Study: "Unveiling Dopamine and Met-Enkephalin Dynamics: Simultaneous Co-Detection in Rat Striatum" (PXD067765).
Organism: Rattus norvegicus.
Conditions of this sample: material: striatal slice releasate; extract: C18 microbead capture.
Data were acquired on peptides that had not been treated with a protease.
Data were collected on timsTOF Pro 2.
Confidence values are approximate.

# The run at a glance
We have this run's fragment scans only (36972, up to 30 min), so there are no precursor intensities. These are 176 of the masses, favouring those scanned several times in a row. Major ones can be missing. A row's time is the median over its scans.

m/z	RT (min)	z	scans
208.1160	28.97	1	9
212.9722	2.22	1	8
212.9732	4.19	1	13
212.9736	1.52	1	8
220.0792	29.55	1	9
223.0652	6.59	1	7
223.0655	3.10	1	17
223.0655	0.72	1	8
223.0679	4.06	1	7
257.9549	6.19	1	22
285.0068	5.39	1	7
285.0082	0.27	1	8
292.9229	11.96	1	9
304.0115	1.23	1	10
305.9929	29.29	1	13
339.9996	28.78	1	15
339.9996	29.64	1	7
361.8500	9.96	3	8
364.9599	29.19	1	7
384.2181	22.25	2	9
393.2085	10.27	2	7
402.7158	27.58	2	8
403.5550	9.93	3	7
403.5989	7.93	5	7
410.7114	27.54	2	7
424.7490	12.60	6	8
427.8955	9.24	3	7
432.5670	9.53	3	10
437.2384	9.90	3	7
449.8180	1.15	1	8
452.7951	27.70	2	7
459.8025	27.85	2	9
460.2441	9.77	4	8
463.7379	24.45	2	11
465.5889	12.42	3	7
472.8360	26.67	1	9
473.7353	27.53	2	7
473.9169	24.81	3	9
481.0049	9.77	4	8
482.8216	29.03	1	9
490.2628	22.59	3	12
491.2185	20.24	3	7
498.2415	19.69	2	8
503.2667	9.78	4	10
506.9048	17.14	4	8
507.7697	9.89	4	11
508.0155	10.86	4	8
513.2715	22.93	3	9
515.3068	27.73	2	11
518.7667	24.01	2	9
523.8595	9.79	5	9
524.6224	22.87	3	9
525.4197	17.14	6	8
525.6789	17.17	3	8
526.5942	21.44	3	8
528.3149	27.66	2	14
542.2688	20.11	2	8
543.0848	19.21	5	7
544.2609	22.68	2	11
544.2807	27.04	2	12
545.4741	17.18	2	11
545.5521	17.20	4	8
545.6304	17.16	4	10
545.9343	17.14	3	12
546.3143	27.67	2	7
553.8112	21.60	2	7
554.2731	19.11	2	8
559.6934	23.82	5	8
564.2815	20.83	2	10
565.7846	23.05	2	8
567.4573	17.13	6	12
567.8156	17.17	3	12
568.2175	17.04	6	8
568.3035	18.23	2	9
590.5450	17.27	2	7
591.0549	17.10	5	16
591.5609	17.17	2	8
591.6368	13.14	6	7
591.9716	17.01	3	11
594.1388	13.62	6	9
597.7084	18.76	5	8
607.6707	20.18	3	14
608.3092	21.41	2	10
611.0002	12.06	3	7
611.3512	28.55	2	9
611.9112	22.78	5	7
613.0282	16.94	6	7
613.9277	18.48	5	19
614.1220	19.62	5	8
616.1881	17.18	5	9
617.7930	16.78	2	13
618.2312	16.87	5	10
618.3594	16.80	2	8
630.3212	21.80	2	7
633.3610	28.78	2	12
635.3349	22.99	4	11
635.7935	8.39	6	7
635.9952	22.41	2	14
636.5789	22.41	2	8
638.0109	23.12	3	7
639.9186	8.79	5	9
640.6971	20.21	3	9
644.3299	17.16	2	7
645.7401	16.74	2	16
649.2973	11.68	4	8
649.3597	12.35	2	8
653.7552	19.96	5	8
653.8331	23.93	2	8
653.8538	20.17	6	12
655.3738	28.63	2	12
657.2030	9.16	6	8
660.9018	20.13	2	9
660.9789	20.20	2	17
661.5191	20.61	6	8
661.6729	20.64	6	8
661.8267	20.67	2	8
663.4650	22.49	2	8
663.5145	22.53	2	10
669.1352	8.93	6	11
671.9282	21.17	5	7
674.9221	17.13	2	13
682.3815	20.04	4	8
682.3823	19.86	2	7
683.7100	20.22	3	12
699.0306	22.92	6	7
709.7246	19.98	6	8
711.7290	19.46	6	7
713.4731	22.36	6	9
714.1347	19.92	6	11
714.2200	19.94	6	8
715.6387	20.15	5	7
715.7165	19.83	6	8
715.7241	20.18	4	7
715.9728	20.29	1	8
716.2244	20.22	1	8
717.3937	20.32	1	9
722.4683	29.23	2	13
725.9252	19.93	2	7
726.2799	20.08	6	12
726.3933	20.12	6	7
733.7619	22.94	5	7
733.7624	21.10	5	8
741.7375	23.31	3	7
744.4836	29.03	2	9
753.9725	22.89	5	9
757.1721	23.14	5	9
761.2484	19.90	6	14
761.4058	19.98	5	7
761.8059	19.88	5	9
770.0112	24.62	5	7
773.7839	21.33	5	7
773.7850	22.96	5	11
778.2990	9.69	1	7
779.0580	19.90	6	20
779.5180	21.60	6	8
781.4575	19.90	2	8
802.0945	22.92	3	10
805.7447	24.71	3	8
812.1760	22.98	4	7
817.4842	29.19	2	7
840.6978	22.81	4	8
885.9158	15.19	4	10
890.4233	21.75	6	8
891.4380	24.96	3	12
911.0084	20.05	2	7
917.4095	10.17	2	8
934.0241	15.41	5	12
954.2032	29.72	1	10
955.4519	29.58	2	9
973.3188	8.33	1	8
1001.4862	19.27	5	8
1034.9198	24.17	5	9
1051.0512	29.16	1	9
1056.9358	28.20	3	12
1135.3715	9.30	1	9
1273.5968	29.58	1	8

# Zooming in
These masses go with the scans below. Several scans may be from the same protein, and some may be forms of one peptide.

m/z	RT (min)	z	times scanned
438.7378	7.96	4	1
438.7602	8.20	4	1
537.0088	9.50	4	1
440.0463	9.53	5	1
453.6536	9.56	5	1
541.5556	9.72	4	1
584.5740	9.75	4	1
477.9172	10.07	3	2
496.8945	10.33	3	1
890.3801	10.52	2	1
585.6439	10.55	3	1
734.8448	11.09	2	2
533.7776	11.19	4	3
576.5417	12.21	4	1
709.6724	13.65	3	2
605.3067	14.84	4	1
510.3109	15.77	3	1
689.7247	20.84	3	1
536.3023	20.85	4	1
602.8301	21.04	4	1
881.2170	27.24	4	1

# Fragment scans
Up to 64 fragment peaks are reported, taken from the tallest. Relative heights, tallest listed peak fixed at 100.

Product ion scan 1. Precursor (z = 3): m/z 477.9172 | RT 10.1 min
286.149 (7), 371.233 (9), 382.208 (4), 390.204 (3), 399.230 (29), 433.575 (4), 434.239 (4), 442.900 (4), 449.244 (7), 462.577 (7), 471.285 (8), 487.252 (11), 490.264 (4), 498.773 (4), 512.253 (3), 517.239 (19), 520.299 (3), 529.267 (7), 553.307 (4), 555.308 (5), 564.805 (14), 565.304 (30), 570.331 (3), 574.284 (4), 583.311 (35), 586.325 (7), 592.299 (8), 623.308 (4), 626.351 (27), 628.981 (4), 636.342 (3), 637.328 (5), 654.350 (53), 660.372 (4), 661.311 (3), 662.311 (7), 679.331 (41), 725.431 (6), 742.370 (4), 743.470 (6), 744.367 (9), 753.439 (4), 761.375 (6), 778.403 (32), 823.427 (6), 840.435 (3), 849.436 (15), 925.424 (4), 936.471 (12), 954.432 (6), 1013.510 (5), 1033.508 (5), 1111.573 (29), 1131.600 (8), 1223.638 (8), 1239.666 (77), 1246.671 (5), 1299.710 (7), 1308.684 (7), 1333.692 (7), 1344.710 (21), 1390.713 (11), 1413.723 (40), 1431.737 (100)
Likeliest peptide: RELPSAVSRDKSS (prob. 99%)
Protein: Dynamin-1-like protein (Dnm1l, O35303)
Matched peaks: y5 at 592.299 | y6 at 679.331 | y7 at 778.403 | y8 at 849.436 | y9 at 936.471 | y10 at 1033.508 | b2 at 286.149 | b3 at 399.230 | b5 at 583.311 | b6 at 654.350 | b8 at 840.435 | b9++ at 498.773 | b10 at 1111.573 | b11 at 1239.666 | y5-H2O at 574.284 | y6-H2O at 661.311 | y6-NH3 at 662.311 | y7-NH3 at 761.375 | y11-H2O++ at 564.805 | b3-NH3 at 382.208 | b5-H2O at 565.304 | b6-H2O at 636.342 | b6-NH3 at 637.328 | b8-NH3 at 823.427 | b9-NH3++ at 490.264 | b12-H2O at 1308.684 | a3 at 371.233 | a6 at 626.351 | precursor at 1431.737 | internal SRDK at 487.252

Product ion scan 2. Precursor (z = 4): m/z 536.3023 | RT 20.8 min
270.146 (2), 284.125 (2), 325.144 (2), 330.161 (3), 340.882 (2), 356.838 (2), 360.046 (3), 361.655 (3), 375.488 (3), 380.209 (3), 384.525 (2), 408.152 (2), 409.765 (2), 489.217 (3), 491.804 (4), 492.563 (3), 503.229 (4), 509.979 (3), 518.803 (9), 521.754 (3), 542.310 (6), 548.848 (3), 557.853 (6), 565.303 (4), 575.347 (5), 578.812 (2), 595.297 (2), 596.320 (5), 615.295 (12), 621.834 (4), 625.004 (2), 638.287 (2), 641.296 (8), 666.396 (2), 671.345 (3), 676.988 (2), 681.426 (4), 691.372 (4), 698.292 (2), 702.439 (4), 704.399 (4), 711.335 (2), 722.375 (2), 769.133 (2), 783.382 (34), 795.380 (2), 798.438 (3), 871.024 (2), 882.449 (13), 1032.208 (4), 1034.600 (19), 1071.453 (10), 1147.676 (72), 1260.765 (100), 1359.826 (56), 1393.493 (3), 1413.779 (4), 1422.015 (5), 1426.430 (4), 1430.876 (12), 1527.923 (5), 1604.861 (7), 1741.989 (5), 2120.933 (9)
Likeliest peptide: LKEEDPAVLISEVLRRKF (prob. 90%)
Protein: Mitochondrial fission regulator 1-like (Mtfr1l, Q5XII9)
Matched peaks: y6++ at 409.765 | y8 at 1034.600 | y9 at 1147.676 | y10 at 1260.765 | y11 at 1359.826 | y12 at 1430.876 | y13 at 1527.923 | y13+++ at 509.979 | b5 at 615.295 | b7 at 783.382 | b8 at 882.449 | y5-NH3 at 702.439 | internal DPA at 284.125 | internal ISE at 330.161

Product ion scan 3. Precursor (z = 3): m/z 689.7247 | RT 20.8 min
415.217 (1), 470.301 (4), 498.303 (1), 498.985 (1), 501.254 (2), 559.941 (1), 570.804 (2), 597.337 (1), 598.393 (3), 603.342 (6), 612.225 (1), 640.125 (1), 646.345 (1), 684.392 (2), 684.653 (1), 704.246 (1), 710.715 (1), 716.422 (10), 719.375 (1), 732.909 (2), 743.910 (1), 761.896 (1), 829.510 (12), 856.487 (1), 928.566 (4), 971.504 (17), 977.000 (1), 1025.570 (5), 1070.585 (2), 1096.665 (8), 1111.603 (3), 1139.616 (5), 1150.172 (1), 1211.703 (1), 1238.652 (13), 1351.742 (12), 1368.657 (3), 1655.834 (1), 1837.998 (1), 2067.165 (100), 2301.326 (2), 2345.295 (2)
Likeliest peptide: RSLLKEEDPAVLISEVLR (prob. 90%)
Protein: Mitochondrial fission regulator 1-like (Mtfr1l, Q5XII9)
Matched peaks: y5 at 603.342 | y6 at 716.422 | y7 at 829.510 | y8 at 928.566 | y10 at 1096.665 | y11 at 1211.703 | b4 at 470.301 | b5 at 598.393 | b7 at 856.487 | b8 at 971.504 | b10 at 1139.616 | b11 at 1238.652 | b12 at 1351.742 | b13++ at 732.909 | y4-H2O at 498.303 | y11-H2O++ at 597.337 | a10 at 1111.603 | precursor at 2067.165

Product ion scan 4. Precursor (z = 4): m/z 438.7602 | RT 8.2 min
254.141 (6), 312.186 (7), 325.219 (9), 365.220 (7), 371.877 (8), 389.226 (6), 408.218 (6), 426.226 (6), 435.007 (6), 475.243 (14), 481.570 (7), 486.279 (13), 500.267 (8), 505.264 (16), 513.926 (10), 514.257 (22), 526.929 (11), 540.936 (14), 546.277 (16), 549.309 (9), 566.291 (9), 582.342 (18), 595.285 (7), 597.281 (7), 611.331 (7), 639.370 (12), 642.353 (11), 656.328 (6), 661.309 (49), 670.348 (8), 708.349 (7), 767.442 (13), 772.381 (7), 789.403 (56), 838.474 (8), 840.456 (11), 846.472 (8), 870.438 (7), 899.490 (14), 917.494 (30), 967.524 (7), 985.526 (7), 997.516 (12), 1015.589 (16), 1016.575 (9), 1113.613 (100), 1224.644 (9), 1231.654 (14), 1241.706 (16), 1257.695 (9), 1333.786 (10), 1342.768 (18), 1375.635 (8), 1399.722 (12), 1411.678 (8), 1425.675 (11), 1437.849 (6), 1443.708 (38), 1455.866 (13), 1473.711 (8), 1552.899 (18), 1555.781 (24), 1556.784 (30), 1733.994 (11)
Likeliest peptide: KAPLTKPVKKDAQAEK (prob. 99%)
Protein: Cell cycle exit and neuronal differentiation protein 1 (Cend1, Q5FVI4)
Matched peaks: y4 at 475.243 | y5 at 546.277 | y6 at 661.309 | y7 at 789.403 | y8 at 917.494 | y9 at 1016.575 | y10 at 1113.613 | y10+++ at 371.877 | y11 at 1241.706 | y12 at 1342.768 | y13 at 1455.866 | y14 at 1552.899 | y7-NH3 at 772.381 | y8-H2O at 899.490 | y9-NH3++ at 500.267 | y13-H2O at 1437.849 | internal PLT at 312.186 | internal KPV at 325.219 | internal PVKKDA at 639.370

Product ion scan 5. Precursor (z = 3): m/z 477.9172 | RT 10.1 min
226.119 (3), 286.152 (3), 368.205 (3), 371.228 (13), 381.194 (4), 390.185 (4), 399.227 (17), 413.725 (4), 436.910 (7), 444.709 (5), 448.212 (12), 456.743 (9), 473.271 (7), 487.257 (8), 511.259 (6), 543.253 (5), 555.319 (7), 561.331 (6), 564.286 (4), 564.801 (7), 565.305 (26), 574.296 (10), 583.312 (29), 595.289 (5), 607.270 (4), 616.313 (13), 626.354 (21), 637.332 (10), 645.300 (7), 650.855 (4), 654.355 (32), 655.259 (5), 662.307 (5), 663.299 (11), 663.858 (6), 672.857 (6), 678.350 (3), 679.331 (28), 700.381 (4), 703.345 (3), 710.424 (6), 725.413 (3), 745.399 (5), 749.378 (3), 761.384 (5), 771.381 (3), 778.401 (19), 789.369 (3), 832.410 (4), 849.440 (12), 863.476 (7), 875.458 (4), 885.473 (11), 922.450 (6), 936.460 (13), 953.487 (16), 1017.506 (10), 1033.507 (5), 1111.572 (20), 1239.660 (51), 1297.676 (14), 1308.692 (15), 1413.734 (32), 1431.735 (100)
Same precursor as scan 1 and at about the same time. Shared peaks include that scan's b6, b10, b11, y6, y7, y8, y9 and y10.
Likeliest peptide: RELPSAVSRDKSS (prob. 99%)
Protein: Dynamin-1-like protein (Dnm1l, O35303)
Matched peaks: y6 at 679.331 | y7 at 778.401 | y8 at 849.440 | y9 at 936.460 | y10 at 1033.507 | b2 at 286.152 | b3 at 399.227 | b5 at 583.312 | b6 at 654.355 | b10 at 1111.572 | b11 at 1239.660 | b12++ at 663.858 | y5-H2O at 574.296 | y6-NH3 at 662.307 | y7-NH3 at 761.384 | y7-NH3++ at 381.194 | y8-NH3 at 832.410 | y11-H2O++ at 564.801 | b5-H2O at 565.305 | b6-NH3 at 637.332 | b7-H2O++ at 368.205 | b12-H2O at 1308.692 | a3 at 371.228 | a5 at 555.319 | a6 at 626.354 | precursor at 1431.735 | internal SRDK at 487.257

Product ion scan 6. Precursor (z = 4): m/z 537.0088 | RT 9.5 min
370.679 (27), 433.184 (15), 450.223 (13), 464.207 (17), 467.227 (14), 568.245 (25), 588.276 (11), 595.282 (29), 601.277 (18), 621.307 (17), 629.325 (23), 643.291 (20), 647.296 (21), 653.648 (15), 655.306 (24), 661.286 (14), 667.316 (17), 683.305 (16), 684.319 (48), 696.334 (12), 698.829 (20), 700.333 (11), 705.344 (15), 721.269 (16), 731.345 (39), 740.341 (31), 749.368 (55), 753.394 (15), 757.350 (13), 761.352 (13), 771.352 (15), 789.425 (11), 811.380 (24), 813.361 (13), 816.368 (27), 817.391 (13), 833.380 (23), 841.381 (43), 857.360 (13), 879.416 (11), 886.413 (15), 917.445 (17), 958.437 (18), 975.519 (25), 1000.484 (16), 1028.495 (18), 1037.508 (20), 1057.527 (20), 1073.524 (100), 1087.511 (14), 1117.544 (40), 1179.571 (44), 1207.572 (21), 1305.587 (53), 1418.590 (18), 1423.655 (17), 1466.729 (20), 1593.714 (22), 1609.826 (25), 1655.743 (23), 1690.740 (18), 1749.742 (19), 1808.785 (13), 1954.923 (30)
Likeliest peptide: TSGDKSAHGYIAAHQSNTKTA (prob. 90%)
Protein: Serine/threonine-protein kinase PAK 3 (Pak3, Q62829)
Matched peaks: y6 at 621.307 | y7 at 749.368 | y8 at 886.413 | y10 at 1028.495 | b7 at 647.296 | b9 at 841.381 | b11 at 1117.544 | b14++ at 698.829 | b19 at 1954.923 | y7-H2O at 731.345 | b16-H2O at 1593.714 | b18-H2O at 1808.785

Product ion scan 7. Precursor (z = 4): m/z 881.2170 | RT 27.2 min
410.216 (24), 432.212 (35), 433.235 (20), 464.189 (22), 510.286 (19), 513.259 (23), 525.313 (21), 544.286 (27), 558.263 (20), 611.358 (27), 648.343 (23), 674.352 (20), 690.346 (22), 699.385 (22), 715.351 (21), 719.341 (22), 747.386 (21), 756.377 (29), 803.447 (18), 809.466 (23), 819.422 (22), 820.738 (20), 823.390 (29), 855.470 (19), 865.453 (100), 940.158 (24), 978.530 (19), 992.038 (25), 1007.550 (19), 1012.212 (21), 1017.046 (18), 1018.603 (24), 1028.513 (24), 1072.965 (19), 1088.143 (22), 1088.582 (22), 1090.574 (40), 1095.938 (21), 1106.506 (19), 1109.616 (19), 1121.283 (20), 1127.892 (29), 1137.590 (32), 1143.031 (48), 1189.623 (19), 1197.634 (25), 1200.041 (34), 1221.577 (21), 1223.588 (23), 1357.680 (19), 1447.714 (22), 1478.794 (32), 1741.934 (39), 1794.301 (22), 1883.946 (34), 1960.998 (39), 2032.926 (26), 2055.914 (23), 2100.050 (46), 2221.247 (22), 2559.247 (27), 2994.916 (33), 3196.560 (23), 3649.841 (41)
Likeliest peptide: unknown

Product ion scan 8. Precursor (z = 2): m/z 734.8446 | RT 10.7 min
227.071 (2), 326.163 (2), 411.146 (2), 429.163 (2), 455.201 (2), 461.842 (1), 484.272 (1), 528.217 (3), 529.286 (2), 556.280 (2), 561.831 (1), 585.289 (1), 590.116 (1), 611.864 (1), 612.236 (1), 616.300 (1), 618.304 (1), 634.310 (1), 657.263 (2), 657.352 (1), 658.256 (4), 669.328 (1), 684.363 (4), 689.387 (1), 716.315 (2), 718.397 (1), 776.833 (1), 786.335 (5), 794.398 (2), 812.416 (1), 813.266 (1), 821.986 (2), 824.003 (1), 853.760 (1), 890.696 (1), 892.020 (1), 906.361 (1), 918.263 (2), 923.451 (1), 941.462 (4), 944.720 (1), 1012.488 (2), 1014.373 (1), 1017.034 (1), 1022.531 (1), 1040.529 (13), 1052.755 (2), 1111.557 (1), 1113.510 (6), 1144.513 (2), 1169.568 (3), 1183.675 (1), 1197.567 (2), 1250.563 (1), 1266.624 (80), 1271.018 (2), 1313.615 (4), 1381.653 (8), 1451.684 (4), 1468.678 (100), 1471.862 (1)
Likeliest peptide: SDPEVEQKTEAVH (prob. 99%)
Protein: Anillin, actin binding protein (Anln, A0A8I6AE50)
Matched peaks: y6 at 684.363 | y7 at 812.416 | y8 at 941.462 | y9 at 1040.529 | y10 at 1169.568 | y10++ at 585.289 | y11 at 1266.624 | y12 at 1381.653 | b4 at 429.163 | b5 at 528.217 | b6 at 657.263 | b12 at 1313.615 | y7-H2O at 794.398 | y8-H2O at 923.451 | y9-H2O at 1022.531 | b4-H2O at 411.146 | precursor at 1468.678 | internal PEV at 326.163

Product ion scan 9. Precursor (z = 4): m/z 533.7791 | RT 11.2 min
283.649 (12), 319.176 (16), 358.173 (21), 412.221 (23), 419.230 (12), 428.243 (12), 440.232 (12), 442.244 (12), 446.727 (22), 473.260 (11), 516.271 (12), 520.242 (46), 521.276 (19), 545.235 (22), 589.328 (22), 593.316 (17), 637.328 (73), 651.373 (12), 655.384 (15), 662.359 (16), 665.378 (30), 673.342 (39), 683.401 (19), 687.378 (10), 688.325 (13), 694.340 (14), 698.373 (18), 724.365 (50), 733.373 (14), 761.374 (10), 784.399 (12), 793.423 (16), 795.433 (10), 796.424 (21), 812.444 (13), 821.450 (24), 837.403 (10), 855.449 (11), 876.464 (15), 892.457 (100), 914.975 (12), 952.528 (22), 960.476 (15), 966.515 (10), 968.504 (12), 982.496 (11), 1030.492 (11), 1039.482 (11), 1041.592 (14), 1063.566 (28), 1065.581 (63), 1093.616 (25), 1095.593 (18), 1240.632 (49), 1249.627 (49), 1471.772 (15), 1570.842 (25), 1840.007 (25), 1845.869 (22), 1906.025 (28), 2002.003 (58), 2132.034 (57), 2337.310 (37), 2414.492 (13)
Likeliest peptide: AEEKSKPIPIM(ox)PASPQKGHA (prob. 99%)
Protein: Dynamin-1-like protein (Dnm1l, O35303)
Matched peaks: y4 at 412.221 | y6 at 637.328 | y6++ at 319.176 | y7 at 724.365 | y8 at 795.433 | y9 at 892.457 | y9++ at 446.727 | y10 at 1039.482 | y10++ at 520.242 | y12 at 1249.627 | y18++ at 966.515 | b5 at 545.235 | b6 at 673.342 | b8++ at 442.244 | b10 at 1093.616 | b11 at 1240.632 | b18 at 1906.025 | y15-NH3 at 1570.842 | internal PIM(ox) at 358.173 | internal EKSK at 473.260

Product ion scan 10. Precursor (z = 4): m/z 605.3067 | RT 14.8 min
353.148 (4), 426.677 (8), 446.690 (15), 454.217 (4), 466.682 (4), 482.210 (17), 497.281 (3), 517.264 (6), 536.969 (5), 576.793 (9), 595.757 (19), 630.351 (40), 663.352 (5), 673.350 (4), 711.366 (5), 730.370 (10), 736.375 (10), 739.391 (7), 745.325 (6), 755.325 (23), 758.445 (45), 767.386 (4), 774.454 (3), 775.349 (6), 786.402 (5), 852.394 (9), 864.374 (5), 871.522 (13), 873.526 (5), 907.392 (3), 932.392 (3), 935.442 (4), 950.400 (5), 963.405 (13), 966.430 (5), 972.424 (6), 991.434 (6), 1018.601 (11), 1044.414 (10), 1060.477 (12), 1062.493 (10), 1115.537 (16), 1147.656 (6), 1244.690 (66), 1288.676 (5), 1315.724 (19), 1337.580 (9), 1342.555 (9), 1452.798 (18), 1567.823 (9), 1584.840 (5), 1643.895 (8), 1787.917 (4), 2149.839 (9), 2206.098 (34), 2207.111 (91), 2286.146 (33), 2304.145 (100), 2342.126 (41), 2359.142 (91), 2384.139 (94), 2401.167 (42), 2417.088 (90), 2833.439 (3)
Likeliest peptide: NPPQREEDHAPEFIKVRENL (prob. 99%)
Protein: Actin-associated protein FAM107A (Fam107a, M0R3K6)
Matched peaks: y5 at 630.351 | y6 at 758.445 | y7 at 871.522 | y8 at 1018.601 | y9 at 1147.656 | y10 at 1244.690 | y11 at 1315.724 | y12 at 1452.798 | y13 at 1567.823 | y18 at 2207.111 | y18+++ at 736.375 | y19 at 2304.145 | y19++++ at 576.793 | b8 at 966.430 | y19-H2O at 2286.146 | b16-H2O++ at 935.442 | internal PQREED at 755.325

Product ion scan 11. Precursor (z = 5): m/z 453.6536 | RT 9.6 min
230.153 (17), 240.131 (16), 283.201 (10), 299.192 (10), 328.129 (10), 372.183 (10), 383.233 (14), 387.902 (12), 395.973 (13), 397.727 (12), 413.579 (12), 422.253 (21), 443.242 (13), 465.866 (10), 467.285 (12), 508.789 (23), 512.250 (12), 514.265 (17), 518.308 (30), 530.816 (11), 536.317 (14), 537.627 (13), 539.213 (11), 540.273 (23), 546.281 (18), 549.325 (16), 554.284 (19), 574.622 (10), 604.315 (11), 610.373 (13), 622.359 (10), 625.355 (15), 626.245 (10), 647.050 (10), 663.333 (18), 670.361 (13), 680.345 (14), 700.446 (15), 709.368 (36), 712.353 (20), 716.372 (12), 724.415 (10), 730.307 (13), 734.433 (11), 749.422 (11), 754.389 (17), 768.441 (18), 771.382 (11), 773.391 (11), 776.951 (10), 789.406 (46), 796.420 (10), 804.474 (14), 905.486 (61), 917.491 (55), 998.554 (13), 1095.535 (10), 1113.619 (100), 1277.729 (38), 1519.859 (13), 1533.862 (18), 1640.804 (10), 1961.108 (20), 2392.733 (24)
Against scan 4, this peptide measures about 512.22 Da heavier. Shared peaks include that scan's y5, y7, y8 and y10.
Likeliest peptide: TPAADGKAPLTKPVKKDAQAEK (prob. 90%)
Protein: Cell cycle exit and neuronal differentiation protein 1 (Cend1, Q5FVI4)
Matched peaks: y5 at 546.281 | y7 at 789.406 | y8 at 917.491 | y9++ at 508.789 | y10 at 1113.619 | y14++ at 776.951 | y14+++ at 518.308 | b8 at 712.353 | y7-H2O at 771.382 | y9-H2O at 998.554 | y14-NH3++ at 768.441 | b10-NH3 at 905.486 | internal PAA at 240.131 | internal ADGK at 372.183 | internal PAADGK at 540.273

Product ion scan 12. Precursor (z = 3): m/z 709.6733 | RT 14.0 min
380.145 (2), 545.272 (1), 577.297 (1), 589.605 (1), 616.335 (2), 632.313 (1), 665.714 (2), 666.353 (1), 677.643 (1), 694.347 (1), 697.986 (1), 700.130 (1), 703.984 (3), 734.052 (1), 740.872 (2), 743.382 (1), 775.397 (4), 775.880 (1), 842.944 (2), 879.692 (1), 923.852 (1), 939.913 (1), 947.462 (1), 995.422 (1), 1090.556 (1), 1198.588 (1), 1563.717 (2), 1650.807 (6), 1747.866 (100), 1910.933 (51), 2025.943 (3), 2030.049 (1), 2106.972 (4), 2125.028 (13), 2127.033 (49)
Likeliest peptide: TDYPTAM(ox)TPTSPRRYSPVA (prob. 90%)
Protein: Disks large homolog 4 (Dlg4, P31016)
Matched peaks: y12++ at 666.353 | y14++ at 775.397 | y15 at 1650.807 | y16 at 1747.866 | y17 at 1910.933 | y18 at 2025.943 | b3 at 380.145 | y14-CH4SO++ at 743.382 | y17-NH3++ at 947.462 | precursor-NH3+++ at 703.984

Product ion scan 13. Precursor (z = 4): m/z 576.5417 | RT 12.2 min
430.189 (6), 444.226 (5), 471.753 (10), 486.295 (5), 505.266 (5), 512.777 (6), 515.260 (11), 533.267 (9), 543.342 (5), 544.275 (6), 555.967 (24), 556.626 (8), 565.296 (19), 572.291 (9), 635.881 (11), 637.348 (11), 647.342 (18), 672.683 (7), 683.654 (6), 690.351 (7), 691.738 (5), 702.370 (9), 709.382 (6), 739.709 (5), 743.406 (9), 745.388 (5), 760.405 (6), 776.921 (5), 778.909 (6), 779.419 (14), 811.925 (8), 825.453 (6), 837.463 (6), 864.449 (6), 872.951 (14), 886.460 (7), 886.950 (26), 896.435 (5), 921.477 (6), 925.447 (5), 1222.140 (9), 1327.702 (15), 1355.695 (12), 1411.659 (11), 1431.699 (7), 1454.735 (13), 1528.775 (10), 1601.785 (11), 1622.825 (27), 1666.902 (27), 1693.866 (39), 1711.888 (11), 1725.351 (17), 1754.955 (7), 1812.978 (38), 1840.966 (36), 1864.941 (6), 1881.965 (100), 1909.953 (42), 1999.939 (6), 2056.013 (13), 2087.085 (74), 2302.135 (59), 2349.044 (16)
Likeliest peptide: SEASAKKKEESVARAEAHFVE (prob. 40%)
Protein: Secretogranin-1 (Chgb, O35314), if the peptide is right
Matched peaks: y9++ at 515.260 | y14 at 1601.785 | y18+++ at 672.683 | y19 at 2087.085 | b7 at 702.370 | b17++ at 886.950 | b18 at 1909.953 | y15-H2O at 1711.888 | y16-NH3 at 1840.966 | b9-NH3++ at 471.753 | b13-H2O at 1327.702 | a18 at 1881.965 | precursor-NH3++++ at 572.291

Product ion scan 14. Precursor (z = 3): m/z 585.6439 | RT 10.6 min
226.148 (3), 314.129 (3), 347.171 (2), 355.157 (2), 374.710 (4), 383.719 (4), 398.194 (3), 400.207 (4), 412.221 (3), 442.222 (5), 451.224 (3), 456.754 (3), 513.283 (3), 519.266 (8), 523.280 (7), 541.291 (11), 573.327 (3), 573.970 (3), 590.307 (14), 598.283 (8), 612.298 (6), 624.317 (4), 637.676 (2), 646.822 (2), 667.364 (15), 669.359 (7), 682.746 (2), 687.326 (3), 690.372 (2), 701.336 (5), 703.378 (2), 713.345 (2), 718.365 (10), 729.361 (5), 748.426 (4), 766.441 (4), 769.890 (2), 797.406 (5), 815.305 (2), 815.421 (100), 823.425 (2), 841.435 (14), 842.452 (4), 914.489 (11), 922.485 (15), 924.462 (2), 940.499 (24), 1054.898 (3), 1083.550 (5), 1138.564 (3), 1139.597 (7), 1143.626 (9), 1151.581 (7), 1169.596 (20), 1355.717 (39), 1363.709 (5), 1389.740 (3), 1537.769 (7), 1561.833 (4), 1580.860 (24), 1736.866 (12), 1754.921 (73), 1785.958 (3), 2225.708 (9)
Likeliest peptide: SSPKPDTKVPQATAEAK (prob. 99%)
Protein: Cell cycle exit and neuronal differentiation protein 1 (Cend1, Q5FVI4)
Matched peaks: y5 at 519.266 | y6 at 590.307 | y7 at 718.365 | y8 at 815.421 | y9 at 914.489 | y11 at 1143.626 | y13 at 1355.717 | y15 at 1580.860 | b4 at 400.207 | b6 at 612.298 | b7 at 713.345 | b8 at 841.435 | b9 at 940.499 | b13++ at 669.359 | b15 at 1537.769 | y7-NH3 at 701.336 | y8-H2O at 797.406 | y10-NH3++ at 513.283 | b8-H2O at 823.425 | b8-H2O++ at 412.221 | b9-H2O at 922.485 | precursor at 1754.921 | internal PDT at 314.129 | internal PQAT at 398.194 | internal KPDT at 442.222 | internal PDTKV at 541.291 | internal PQATAE at 598.283 | internal PKPDTK at 667.364 | b8 isotope at 842.452

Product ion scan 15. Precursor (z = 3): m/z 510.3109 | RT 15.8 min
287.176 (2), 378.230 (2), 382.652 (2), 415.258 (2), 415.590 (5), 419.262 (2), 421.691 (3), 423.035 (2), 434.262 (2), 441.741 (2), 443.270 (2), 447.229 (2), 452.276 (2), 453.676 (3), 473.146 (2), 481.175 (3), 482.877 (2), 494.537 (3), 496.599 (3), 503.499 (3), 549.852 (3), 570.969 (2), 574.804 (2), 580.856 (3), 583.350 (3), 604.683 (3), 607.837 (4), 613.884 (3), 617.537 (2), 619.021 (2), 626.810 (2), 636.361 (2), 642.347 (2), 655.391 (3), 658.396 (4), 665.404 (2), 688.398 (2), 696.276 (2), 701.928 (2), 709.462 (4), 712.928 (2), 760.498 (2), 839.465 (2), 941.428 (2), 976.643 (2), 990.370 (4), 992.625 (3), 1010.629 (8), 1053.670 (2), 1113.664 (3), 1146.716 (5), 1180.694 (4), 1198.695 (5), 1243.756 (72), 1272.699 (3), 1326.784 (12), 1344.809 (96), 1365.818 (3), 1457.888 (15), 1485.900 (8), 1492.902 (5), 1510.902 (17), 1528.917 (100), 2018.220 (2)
Likeliest peptide: AITPKRLLTSITSK (prob. 90%)
Protein: Anillin, actin binding protein (Anln, A0A8I6AE50)
Matched peaks: y6 at 636.361 | y10 at 1146.716 | y11 at 1243.756 | y11+++ at 415.258 | y12 at 1344.809 | y13 at 1457.888 | y11-NH3++ at 613.884 | y12-H2O at 1326.784 | b9-H2O at 976.643 | b13-NH3 at 1365.818 | precursor at 1528.917 | internal PKRLLT at 709.462

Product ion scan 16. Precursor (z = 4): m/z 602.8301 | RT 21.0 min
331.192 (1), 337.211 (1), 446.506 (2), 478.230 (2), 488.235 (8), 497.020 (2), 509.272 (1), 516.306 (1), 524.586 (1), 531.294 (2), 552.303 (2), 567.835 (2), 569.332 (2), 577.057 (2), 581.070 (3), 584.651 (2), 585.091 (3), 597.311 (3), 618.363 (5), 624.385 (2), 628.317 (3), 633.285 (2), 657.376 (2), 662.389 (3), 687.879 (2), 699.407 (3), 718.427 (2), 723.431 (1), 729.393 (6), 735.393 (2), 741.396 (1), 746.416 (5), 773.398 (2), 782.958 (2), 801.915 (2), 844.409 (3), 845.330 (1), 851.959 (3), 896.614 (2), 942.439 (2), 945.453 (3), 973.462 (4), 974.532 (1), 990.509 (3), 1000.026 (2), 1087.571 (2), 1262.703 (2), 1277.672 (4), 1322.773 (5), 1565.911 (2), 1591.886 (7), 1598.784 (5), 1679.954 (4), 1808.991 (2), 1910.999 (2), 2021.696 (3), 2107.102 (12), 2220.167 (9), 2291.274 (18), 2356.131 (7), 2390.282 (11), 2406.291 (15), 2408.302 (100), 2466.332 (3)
Likeliest peptide: RTTELQDELSHLRSQIAKIVA (prob. 90%)
Protein: Mitochondrial fission regulator 1-like (Mtfr1l, Q5XII9)
Matched peaks: y11++ at 618.363 | y12 at 1322.773 | y13++ at 718.427 | y14++ at 782.958 | y15 at 1679.954 | b4 at 488.235 | b6 at 729.393 | b7 at 844.409 | b8 at 973.462 | b18 at 2107.102 | b19 at 2220.167 | b8-H2O++ at 478.230 | b16-H2O++ at 945.453 | a3 at 331.192 | precursor at 2408.302

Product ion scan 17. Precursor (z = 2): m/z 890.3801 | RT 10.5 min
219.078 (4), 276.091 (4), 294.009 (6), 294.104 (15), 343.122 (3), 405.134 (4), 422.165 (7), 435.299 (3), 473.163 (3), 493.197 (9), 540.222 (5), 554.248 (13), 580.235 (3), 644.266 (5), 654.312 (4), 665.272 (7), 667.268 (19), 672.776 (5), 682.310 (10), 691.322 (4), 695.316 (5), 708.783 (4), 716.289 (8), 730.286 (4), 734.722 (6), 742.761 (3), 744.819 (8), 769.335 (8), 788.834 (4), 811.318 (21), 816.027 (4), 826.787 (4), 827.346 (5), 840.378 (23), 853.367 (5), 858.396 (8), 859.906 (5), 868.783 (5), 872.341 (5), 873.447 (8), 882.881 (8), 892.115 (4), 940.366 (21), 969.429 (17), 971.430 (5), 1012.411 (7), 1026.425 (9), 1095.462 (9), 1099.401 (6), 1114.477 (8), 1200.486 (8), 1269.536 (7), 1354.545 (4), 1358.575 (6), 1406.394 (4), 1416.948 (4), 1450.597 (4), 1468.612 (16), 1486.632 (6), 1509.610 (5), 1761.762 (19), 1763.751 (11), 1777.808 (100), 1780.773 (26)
Likeliest peptide: AAEGPQQSAEGSSSAGAM(ox)Q (prob. 99%)
Protein: MTCL family member 3 (Mtcl3, A0ABK0L8H3)
Matched peaks: y2 at 294.104 | y4 at 422.165 | y5 at 493.197 | y6 at 580.235 | y7 at 667.268 | y9 at 811.318 | y10 at 940.366 | y14 at 1354.545 | b6 at 554.248 | b7 at 682.310 | b8 at 769.335 | b9 at 840.378 | b10 at 969.429 | b11 at 1026.425 | b13 at 1200.486 | b15 at 1358.575 | b17 at 1486.632 | y4-NH3 at 405.134 | b7-NH3 at 665.272 | b12-H2O at 1095.462 | b14-H2O at 1269.536 | b17-H2O at 1468.612 | a7 at 654.312 | internal AM(ox) at 219.078

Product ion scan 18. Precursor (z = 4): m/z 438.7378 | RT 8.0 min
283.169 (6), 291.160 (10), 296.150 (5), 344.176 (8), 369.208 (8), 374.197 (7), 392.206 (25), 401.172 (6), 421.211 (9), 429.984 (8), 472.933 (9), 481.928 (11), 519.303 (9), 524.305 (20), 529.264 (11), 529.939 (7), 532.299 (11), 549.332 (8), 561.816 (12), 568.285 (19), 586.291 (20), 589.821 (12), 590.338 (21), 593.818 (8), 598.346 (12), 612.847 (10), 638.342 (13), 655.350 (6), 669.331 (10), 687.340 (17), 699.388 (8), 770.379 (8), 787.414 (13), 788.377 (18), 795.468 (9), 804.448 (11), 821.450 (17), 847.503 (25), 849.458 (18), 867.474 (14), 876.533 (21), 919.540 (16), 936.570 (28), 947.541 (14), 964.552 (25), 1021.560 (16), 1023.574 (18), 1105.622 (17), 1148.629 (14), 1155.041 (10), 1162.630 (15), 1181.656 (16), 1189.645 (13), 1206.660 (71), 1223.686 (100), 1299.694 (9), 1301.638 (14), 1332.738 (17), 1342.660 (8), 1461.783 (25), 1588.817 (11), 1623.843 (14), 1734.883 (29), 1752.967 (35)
Likeliest peptide: RRPRPTTVTTGHTGSK (prob. 99%)
Protein: calcium/calmodulin-dependent protein kinase (Camk1d, A6JLY7)
Matched peaks: y3 at 291.160 | y4 at 392.206 | y5 at 529.264 | y6 at 586.291 | y7 at 687.340 | y7++ at 344.176 | y8 at 788.377 | y12++ at 593.818 | y13 at 1342.660 | b8 at 964.552 | b11 at 1223.686 | b13 at 1461.783 | y4-H2O at 374.197 | y6-H2O at 568.285 | y7-H2O at 669.331 | y8-H2O at 770.379 | b4-NH3 at 549.332 | b7-H2O at 847.503 | b8-NH3 at 947.541 | b9-H2O++ at 524.305 | b10-H2O at 1148.629 | b11-NH3 at 1206.660 | b15-NH3 at 1588.817 | a8 at 936.570

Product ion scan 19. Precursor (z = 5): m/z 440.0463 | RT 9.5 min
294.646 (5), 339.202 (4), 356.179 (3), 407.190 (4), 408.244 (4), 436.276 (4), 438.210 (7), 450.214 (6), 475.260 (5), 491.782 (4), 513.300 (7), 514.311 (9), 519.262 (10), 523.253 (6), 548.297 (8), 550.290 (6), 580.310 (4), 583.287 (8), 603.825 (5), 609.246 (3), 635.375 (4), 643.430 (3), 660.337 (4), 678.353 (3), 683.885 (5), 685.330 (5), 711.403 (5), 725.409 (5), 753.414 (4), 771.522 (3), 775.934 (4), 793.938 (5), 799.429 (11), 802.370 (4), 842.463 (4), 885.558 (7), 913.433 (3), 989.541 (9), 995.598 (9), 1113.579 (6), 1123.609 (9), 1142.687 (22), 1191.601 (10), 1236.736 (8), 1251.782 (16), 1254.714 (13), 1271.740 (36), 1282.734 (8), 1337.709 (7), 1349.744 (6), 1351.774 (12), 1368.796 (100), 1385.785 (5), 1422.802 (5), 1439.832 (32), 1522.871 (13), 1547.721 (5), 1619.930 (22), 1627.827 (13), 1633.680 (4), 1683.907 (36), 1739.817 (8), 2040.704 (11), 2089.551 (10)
Likeliest peptide: SSKPLPM(ox)APEEKNKKARLR (prob. 99%)
Protein: Serine/threonine-protein kinase PAK 3 (Pak3, Q62829)
Matched peaks: y5 at 643.430 | y6 at 771.522 | y7 at 885.558 | y9 at 1142.687 | y10 at 1271.740 | y11 at 1368.796 | y12 at 1439.832 | y13++ at 793.938 | y14 at 1683.907 | y14++ at 842.463 | b5 at 513.300 | y10-NH3 at 1254.714 | y11-NH3 at 1351.774 | y12-NH3 at 1422.802 | y12-H2O++ at 711.403 | y13-CH4SO at 1522.871 | y14-CH4SO at 1619.930

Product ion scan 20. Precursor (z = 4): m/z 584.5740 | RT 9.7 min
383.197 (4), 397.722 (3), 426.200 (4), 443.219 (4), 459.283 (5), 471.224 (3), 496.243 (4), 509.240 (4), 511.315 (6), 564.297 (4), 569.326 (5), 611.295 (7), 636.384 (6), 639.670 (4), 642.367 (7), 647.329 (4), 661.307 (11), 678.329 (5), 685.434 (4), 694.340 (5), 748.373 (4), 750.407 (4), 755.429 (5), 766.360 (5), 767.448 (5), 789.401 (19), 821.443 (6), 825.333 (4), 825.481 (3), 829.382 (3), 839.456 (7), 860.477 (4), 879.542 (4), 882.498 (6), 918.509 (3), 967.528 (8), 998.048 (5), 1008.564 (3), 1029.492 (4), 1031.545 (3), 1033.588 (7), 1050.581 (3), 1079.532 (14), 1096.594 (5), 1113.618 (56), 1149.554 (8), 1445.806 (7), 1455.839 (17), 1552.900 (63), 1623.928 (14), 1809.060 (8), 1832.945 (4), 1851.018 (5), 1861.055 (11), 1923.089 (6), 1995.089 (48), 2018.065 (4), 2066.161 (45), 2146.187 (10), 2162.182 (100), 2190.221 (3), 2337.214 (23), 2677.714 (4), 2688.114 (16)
Compared with scan 4, this peptide measures about 583.26 Da heavier. Recurring here: scan 4's y6, y7, y10, y13 and y14.
Likeliest peptide: ATPAADGKAPLTKPVKKDAQAEK (prob. 99%)
Protein: Cell cycle exit and neuronal differentiation protein 1 (Cend1, Q5FVI4)
Matched peaks: y6 at 661.307 | y7 at 789.401 | y10 at 1113.618 | y13 at 1455.839 | y14 at 1552.900 | y15 at 1623.928 | y17 at 1809.060 | y19 at 1995.089 | y19++ at 998.048 | y20 at 2066.161 | y20++ at 1033.588 | y22+++ at 755.429 | b19 at 1861.055 | y10-NH3 at 1096.594 | y21-NH3 at 2146.187 | b6-H2O at 509.240 | b8-H2O at 694.340 | b9-NH3 at 766.360 | b9-H2O++ at 383.197 | internal KDAQ at 443.219

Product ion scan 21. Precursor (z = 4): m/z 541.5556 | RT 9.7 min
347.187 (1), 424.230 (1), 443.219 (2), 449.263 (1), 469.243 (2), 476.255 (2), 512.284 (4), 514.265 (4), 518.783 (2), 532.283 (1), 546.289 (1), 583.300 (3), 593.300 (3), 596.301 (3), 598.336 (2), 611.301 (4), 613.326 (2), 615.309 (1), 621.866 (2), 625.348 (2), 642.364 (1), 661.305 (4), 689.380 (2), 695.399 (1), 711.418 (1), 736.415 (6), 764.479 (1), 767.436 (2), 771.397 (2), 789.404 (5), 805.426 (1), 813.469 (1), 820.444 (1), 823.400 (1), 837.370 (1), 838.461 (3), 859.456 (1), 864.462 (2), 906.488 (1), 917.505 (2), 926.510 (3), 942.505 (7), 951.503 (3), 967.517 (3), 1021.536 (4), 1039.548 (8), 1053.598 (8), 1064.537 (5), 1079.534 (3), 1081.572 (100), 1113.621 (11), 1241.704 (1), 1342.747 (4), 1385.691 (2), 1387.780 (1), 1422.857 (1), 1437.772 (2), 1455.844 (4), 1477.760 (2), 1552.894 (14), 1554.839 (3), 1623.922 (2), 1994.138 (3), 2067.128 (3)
Compared with scan 11, the neutral mass is about 101.04 Da lighter. The peaks in common include that scan's y5, y7, y8 and y10. Moved by the same mass: scan 11's b8 to 611.301 (b7 here).
Likeliest peptide: PAADGKAPLTKPVKKDAQAEK (prob. 99%)
Protein: Cell cycle exit and neuronal differentiation protein 1 (Cend1, Q5FVI4)
Matched peaks: y3 at 347.187 | y5 at 546.289 | y6 at 661.305 | y7 at 789.404 | y8 at 917.505 | y10 at 1113.621 | y11 at 1241.704 | y12 at 1342.747 | y13 at 1455.844 | y14 at 1552.894 | y15 at 1623.922 | y20+++ at 689.380 | b7 at 611.301 | y7-H2O at 771.397 | b7-H2O at 593.300 | internal KDAQ at 443.219

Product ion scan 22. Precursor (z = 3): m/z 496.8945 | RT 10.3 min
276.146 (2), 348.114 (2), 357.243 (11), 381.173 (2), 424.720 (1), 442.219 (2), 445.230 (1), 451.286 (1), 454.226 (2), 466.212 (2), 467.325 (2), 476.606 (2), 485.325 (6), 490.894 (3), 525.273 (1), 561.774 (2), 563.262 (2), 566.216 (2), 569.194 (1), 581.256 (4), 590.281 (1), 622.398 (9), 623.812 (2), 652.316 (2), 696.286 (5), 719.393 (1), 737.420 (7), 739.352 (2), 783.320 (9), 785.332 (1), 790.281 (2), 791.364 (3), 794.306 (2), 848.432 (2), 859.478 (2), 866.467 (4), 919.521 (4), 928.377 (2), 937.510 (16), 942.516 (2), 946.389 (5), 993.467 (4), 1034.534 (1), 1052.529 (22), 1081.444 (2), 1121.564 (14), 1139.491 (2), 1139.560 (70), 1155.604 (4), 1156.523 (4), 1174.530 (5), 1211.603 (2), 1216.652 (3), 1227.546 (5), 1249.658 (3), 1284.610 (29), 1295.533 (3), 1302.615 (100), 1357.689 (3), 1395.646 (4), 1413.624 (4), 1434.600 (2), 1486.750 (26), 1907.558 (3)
Likeliest peptide: GEYSDAEDHKPLK (prob. 99%)
Protein: Neuronal cell adhesion molecule (Nrcam, P97686)
Matched peaks: y3 at 357.243 | y5 at 622.398 | y6 at 737.420 | y7 at 866.467 | y8 at 937.510 | y9 at 1052.529 | y10 at 1139.560 | y11 at 1302.615 | y4-H2O at 467.325 | y9-H2O at 1034.534 | y10-H2O at 1121.564 | y10-NH3++ at 561.774 | y11-H2O at 1284.610 | y12-H2O at 1413.624 | precursor-H2O+++ at 490.894

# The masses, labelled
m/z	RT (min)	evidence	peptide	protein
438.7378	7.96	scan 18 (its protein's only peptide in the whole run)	RRPRPTTVTTGHTGSK	Camk1d (rests on one peptide)
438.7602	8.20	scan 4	KAPLTKPVKKDAQAEK	Cend1
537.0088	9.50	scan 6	TSGDKSAHGYIAAHQSNTKTA	Pak3
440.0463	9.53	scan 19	SSKPLPM(ox)APEEKNKKARLR	Pak3
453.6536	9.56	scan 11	TPAADGKAPLTKPVKKDAQAEK	Cend1
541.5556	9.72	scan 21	PAADGKAPLTKPVKKDAQAEK	Cend1
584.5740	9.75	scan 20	ATPAADGKAPLTKPVKKDAQAEK	Cend1
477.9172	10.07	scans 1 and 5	RELPSAVSRDKSS	Dnm1l
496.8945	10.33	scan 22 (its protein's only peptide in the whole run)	GEYSDAEDHKPLK	Nrcam (rests on one peptide)
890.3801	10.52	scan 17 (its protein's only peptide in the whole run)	AAEGPQQSAEGSSSAGAM(ox)Q	Mtcl3 (rests on one peptide)
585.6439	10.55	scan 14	SSPKPDTKVPQATAEAK	Cend1
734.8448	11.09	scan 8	SDPEVEQKTEAVH	Anln
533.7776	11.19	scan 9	AEEKSKPIPIM(ox)PASPQKGHA	Dnm1l
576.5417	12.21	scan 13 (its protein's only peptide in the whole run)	SEASAKKKEESVARAEAHFVE (only a guess)	Chgb, if the peptide is right (rests on one peptide)
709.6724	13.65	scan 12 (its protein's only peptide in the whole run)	TDYPTAM(ox)TPTSPRRYSPVA	Dlg4 (rests on one peptide)
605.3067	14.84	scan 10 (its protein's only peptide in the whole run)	NPPQREEDHAPEFIKVRENL	Fam107a (rests on one peptide)
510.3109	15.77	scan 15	AITPKRLLTSITSK	Anln
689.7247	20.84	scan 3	RSLLKEEDPAVLISEVLR	Mtfr1l
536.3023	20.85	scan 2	LKEEDPAVLISEVLRRKF	Mtfr1l
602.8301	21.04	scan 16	RTTELQDELSHLRSQIAKIVA	Mtfr1l
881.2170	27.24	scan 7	not assigned	-

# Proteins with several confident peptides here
- Scans 1, 5 and 9: 2 peptides of Dynamin-1-like protein (Dnm1l, O35303). These scans cover residues 535-547 and 622-641 of its 755 residues.
- Scans 2, 3 and 16: 3 peptides of Mitochondrial fission regulator 1-like (Mtfr1l, Q5XII9). These scans cover residues 124-144 and 257-277 of its 289 residues.
- Scans 4, 11, 14, 20 and 21: 5 peptides of Cell cycle exit and neuronal differentiation protein 1 (Cend1, Q5FVI4). These scans cover residues 9-48 of its 149 residues.
- Scans 6 and 19: 2 peptides of Serine/threonine-protein kinase PAK 3 (Pak3, Q62829). These scans cover residues 31-49 and 141-161 of its 544 residues.
- Scans 8 and 15: 2 peptides of Anillin, actin binding protein (Anln, A0A8I6AE50). These scans cover residues 526-538 and 896-909 of its 1134 residues.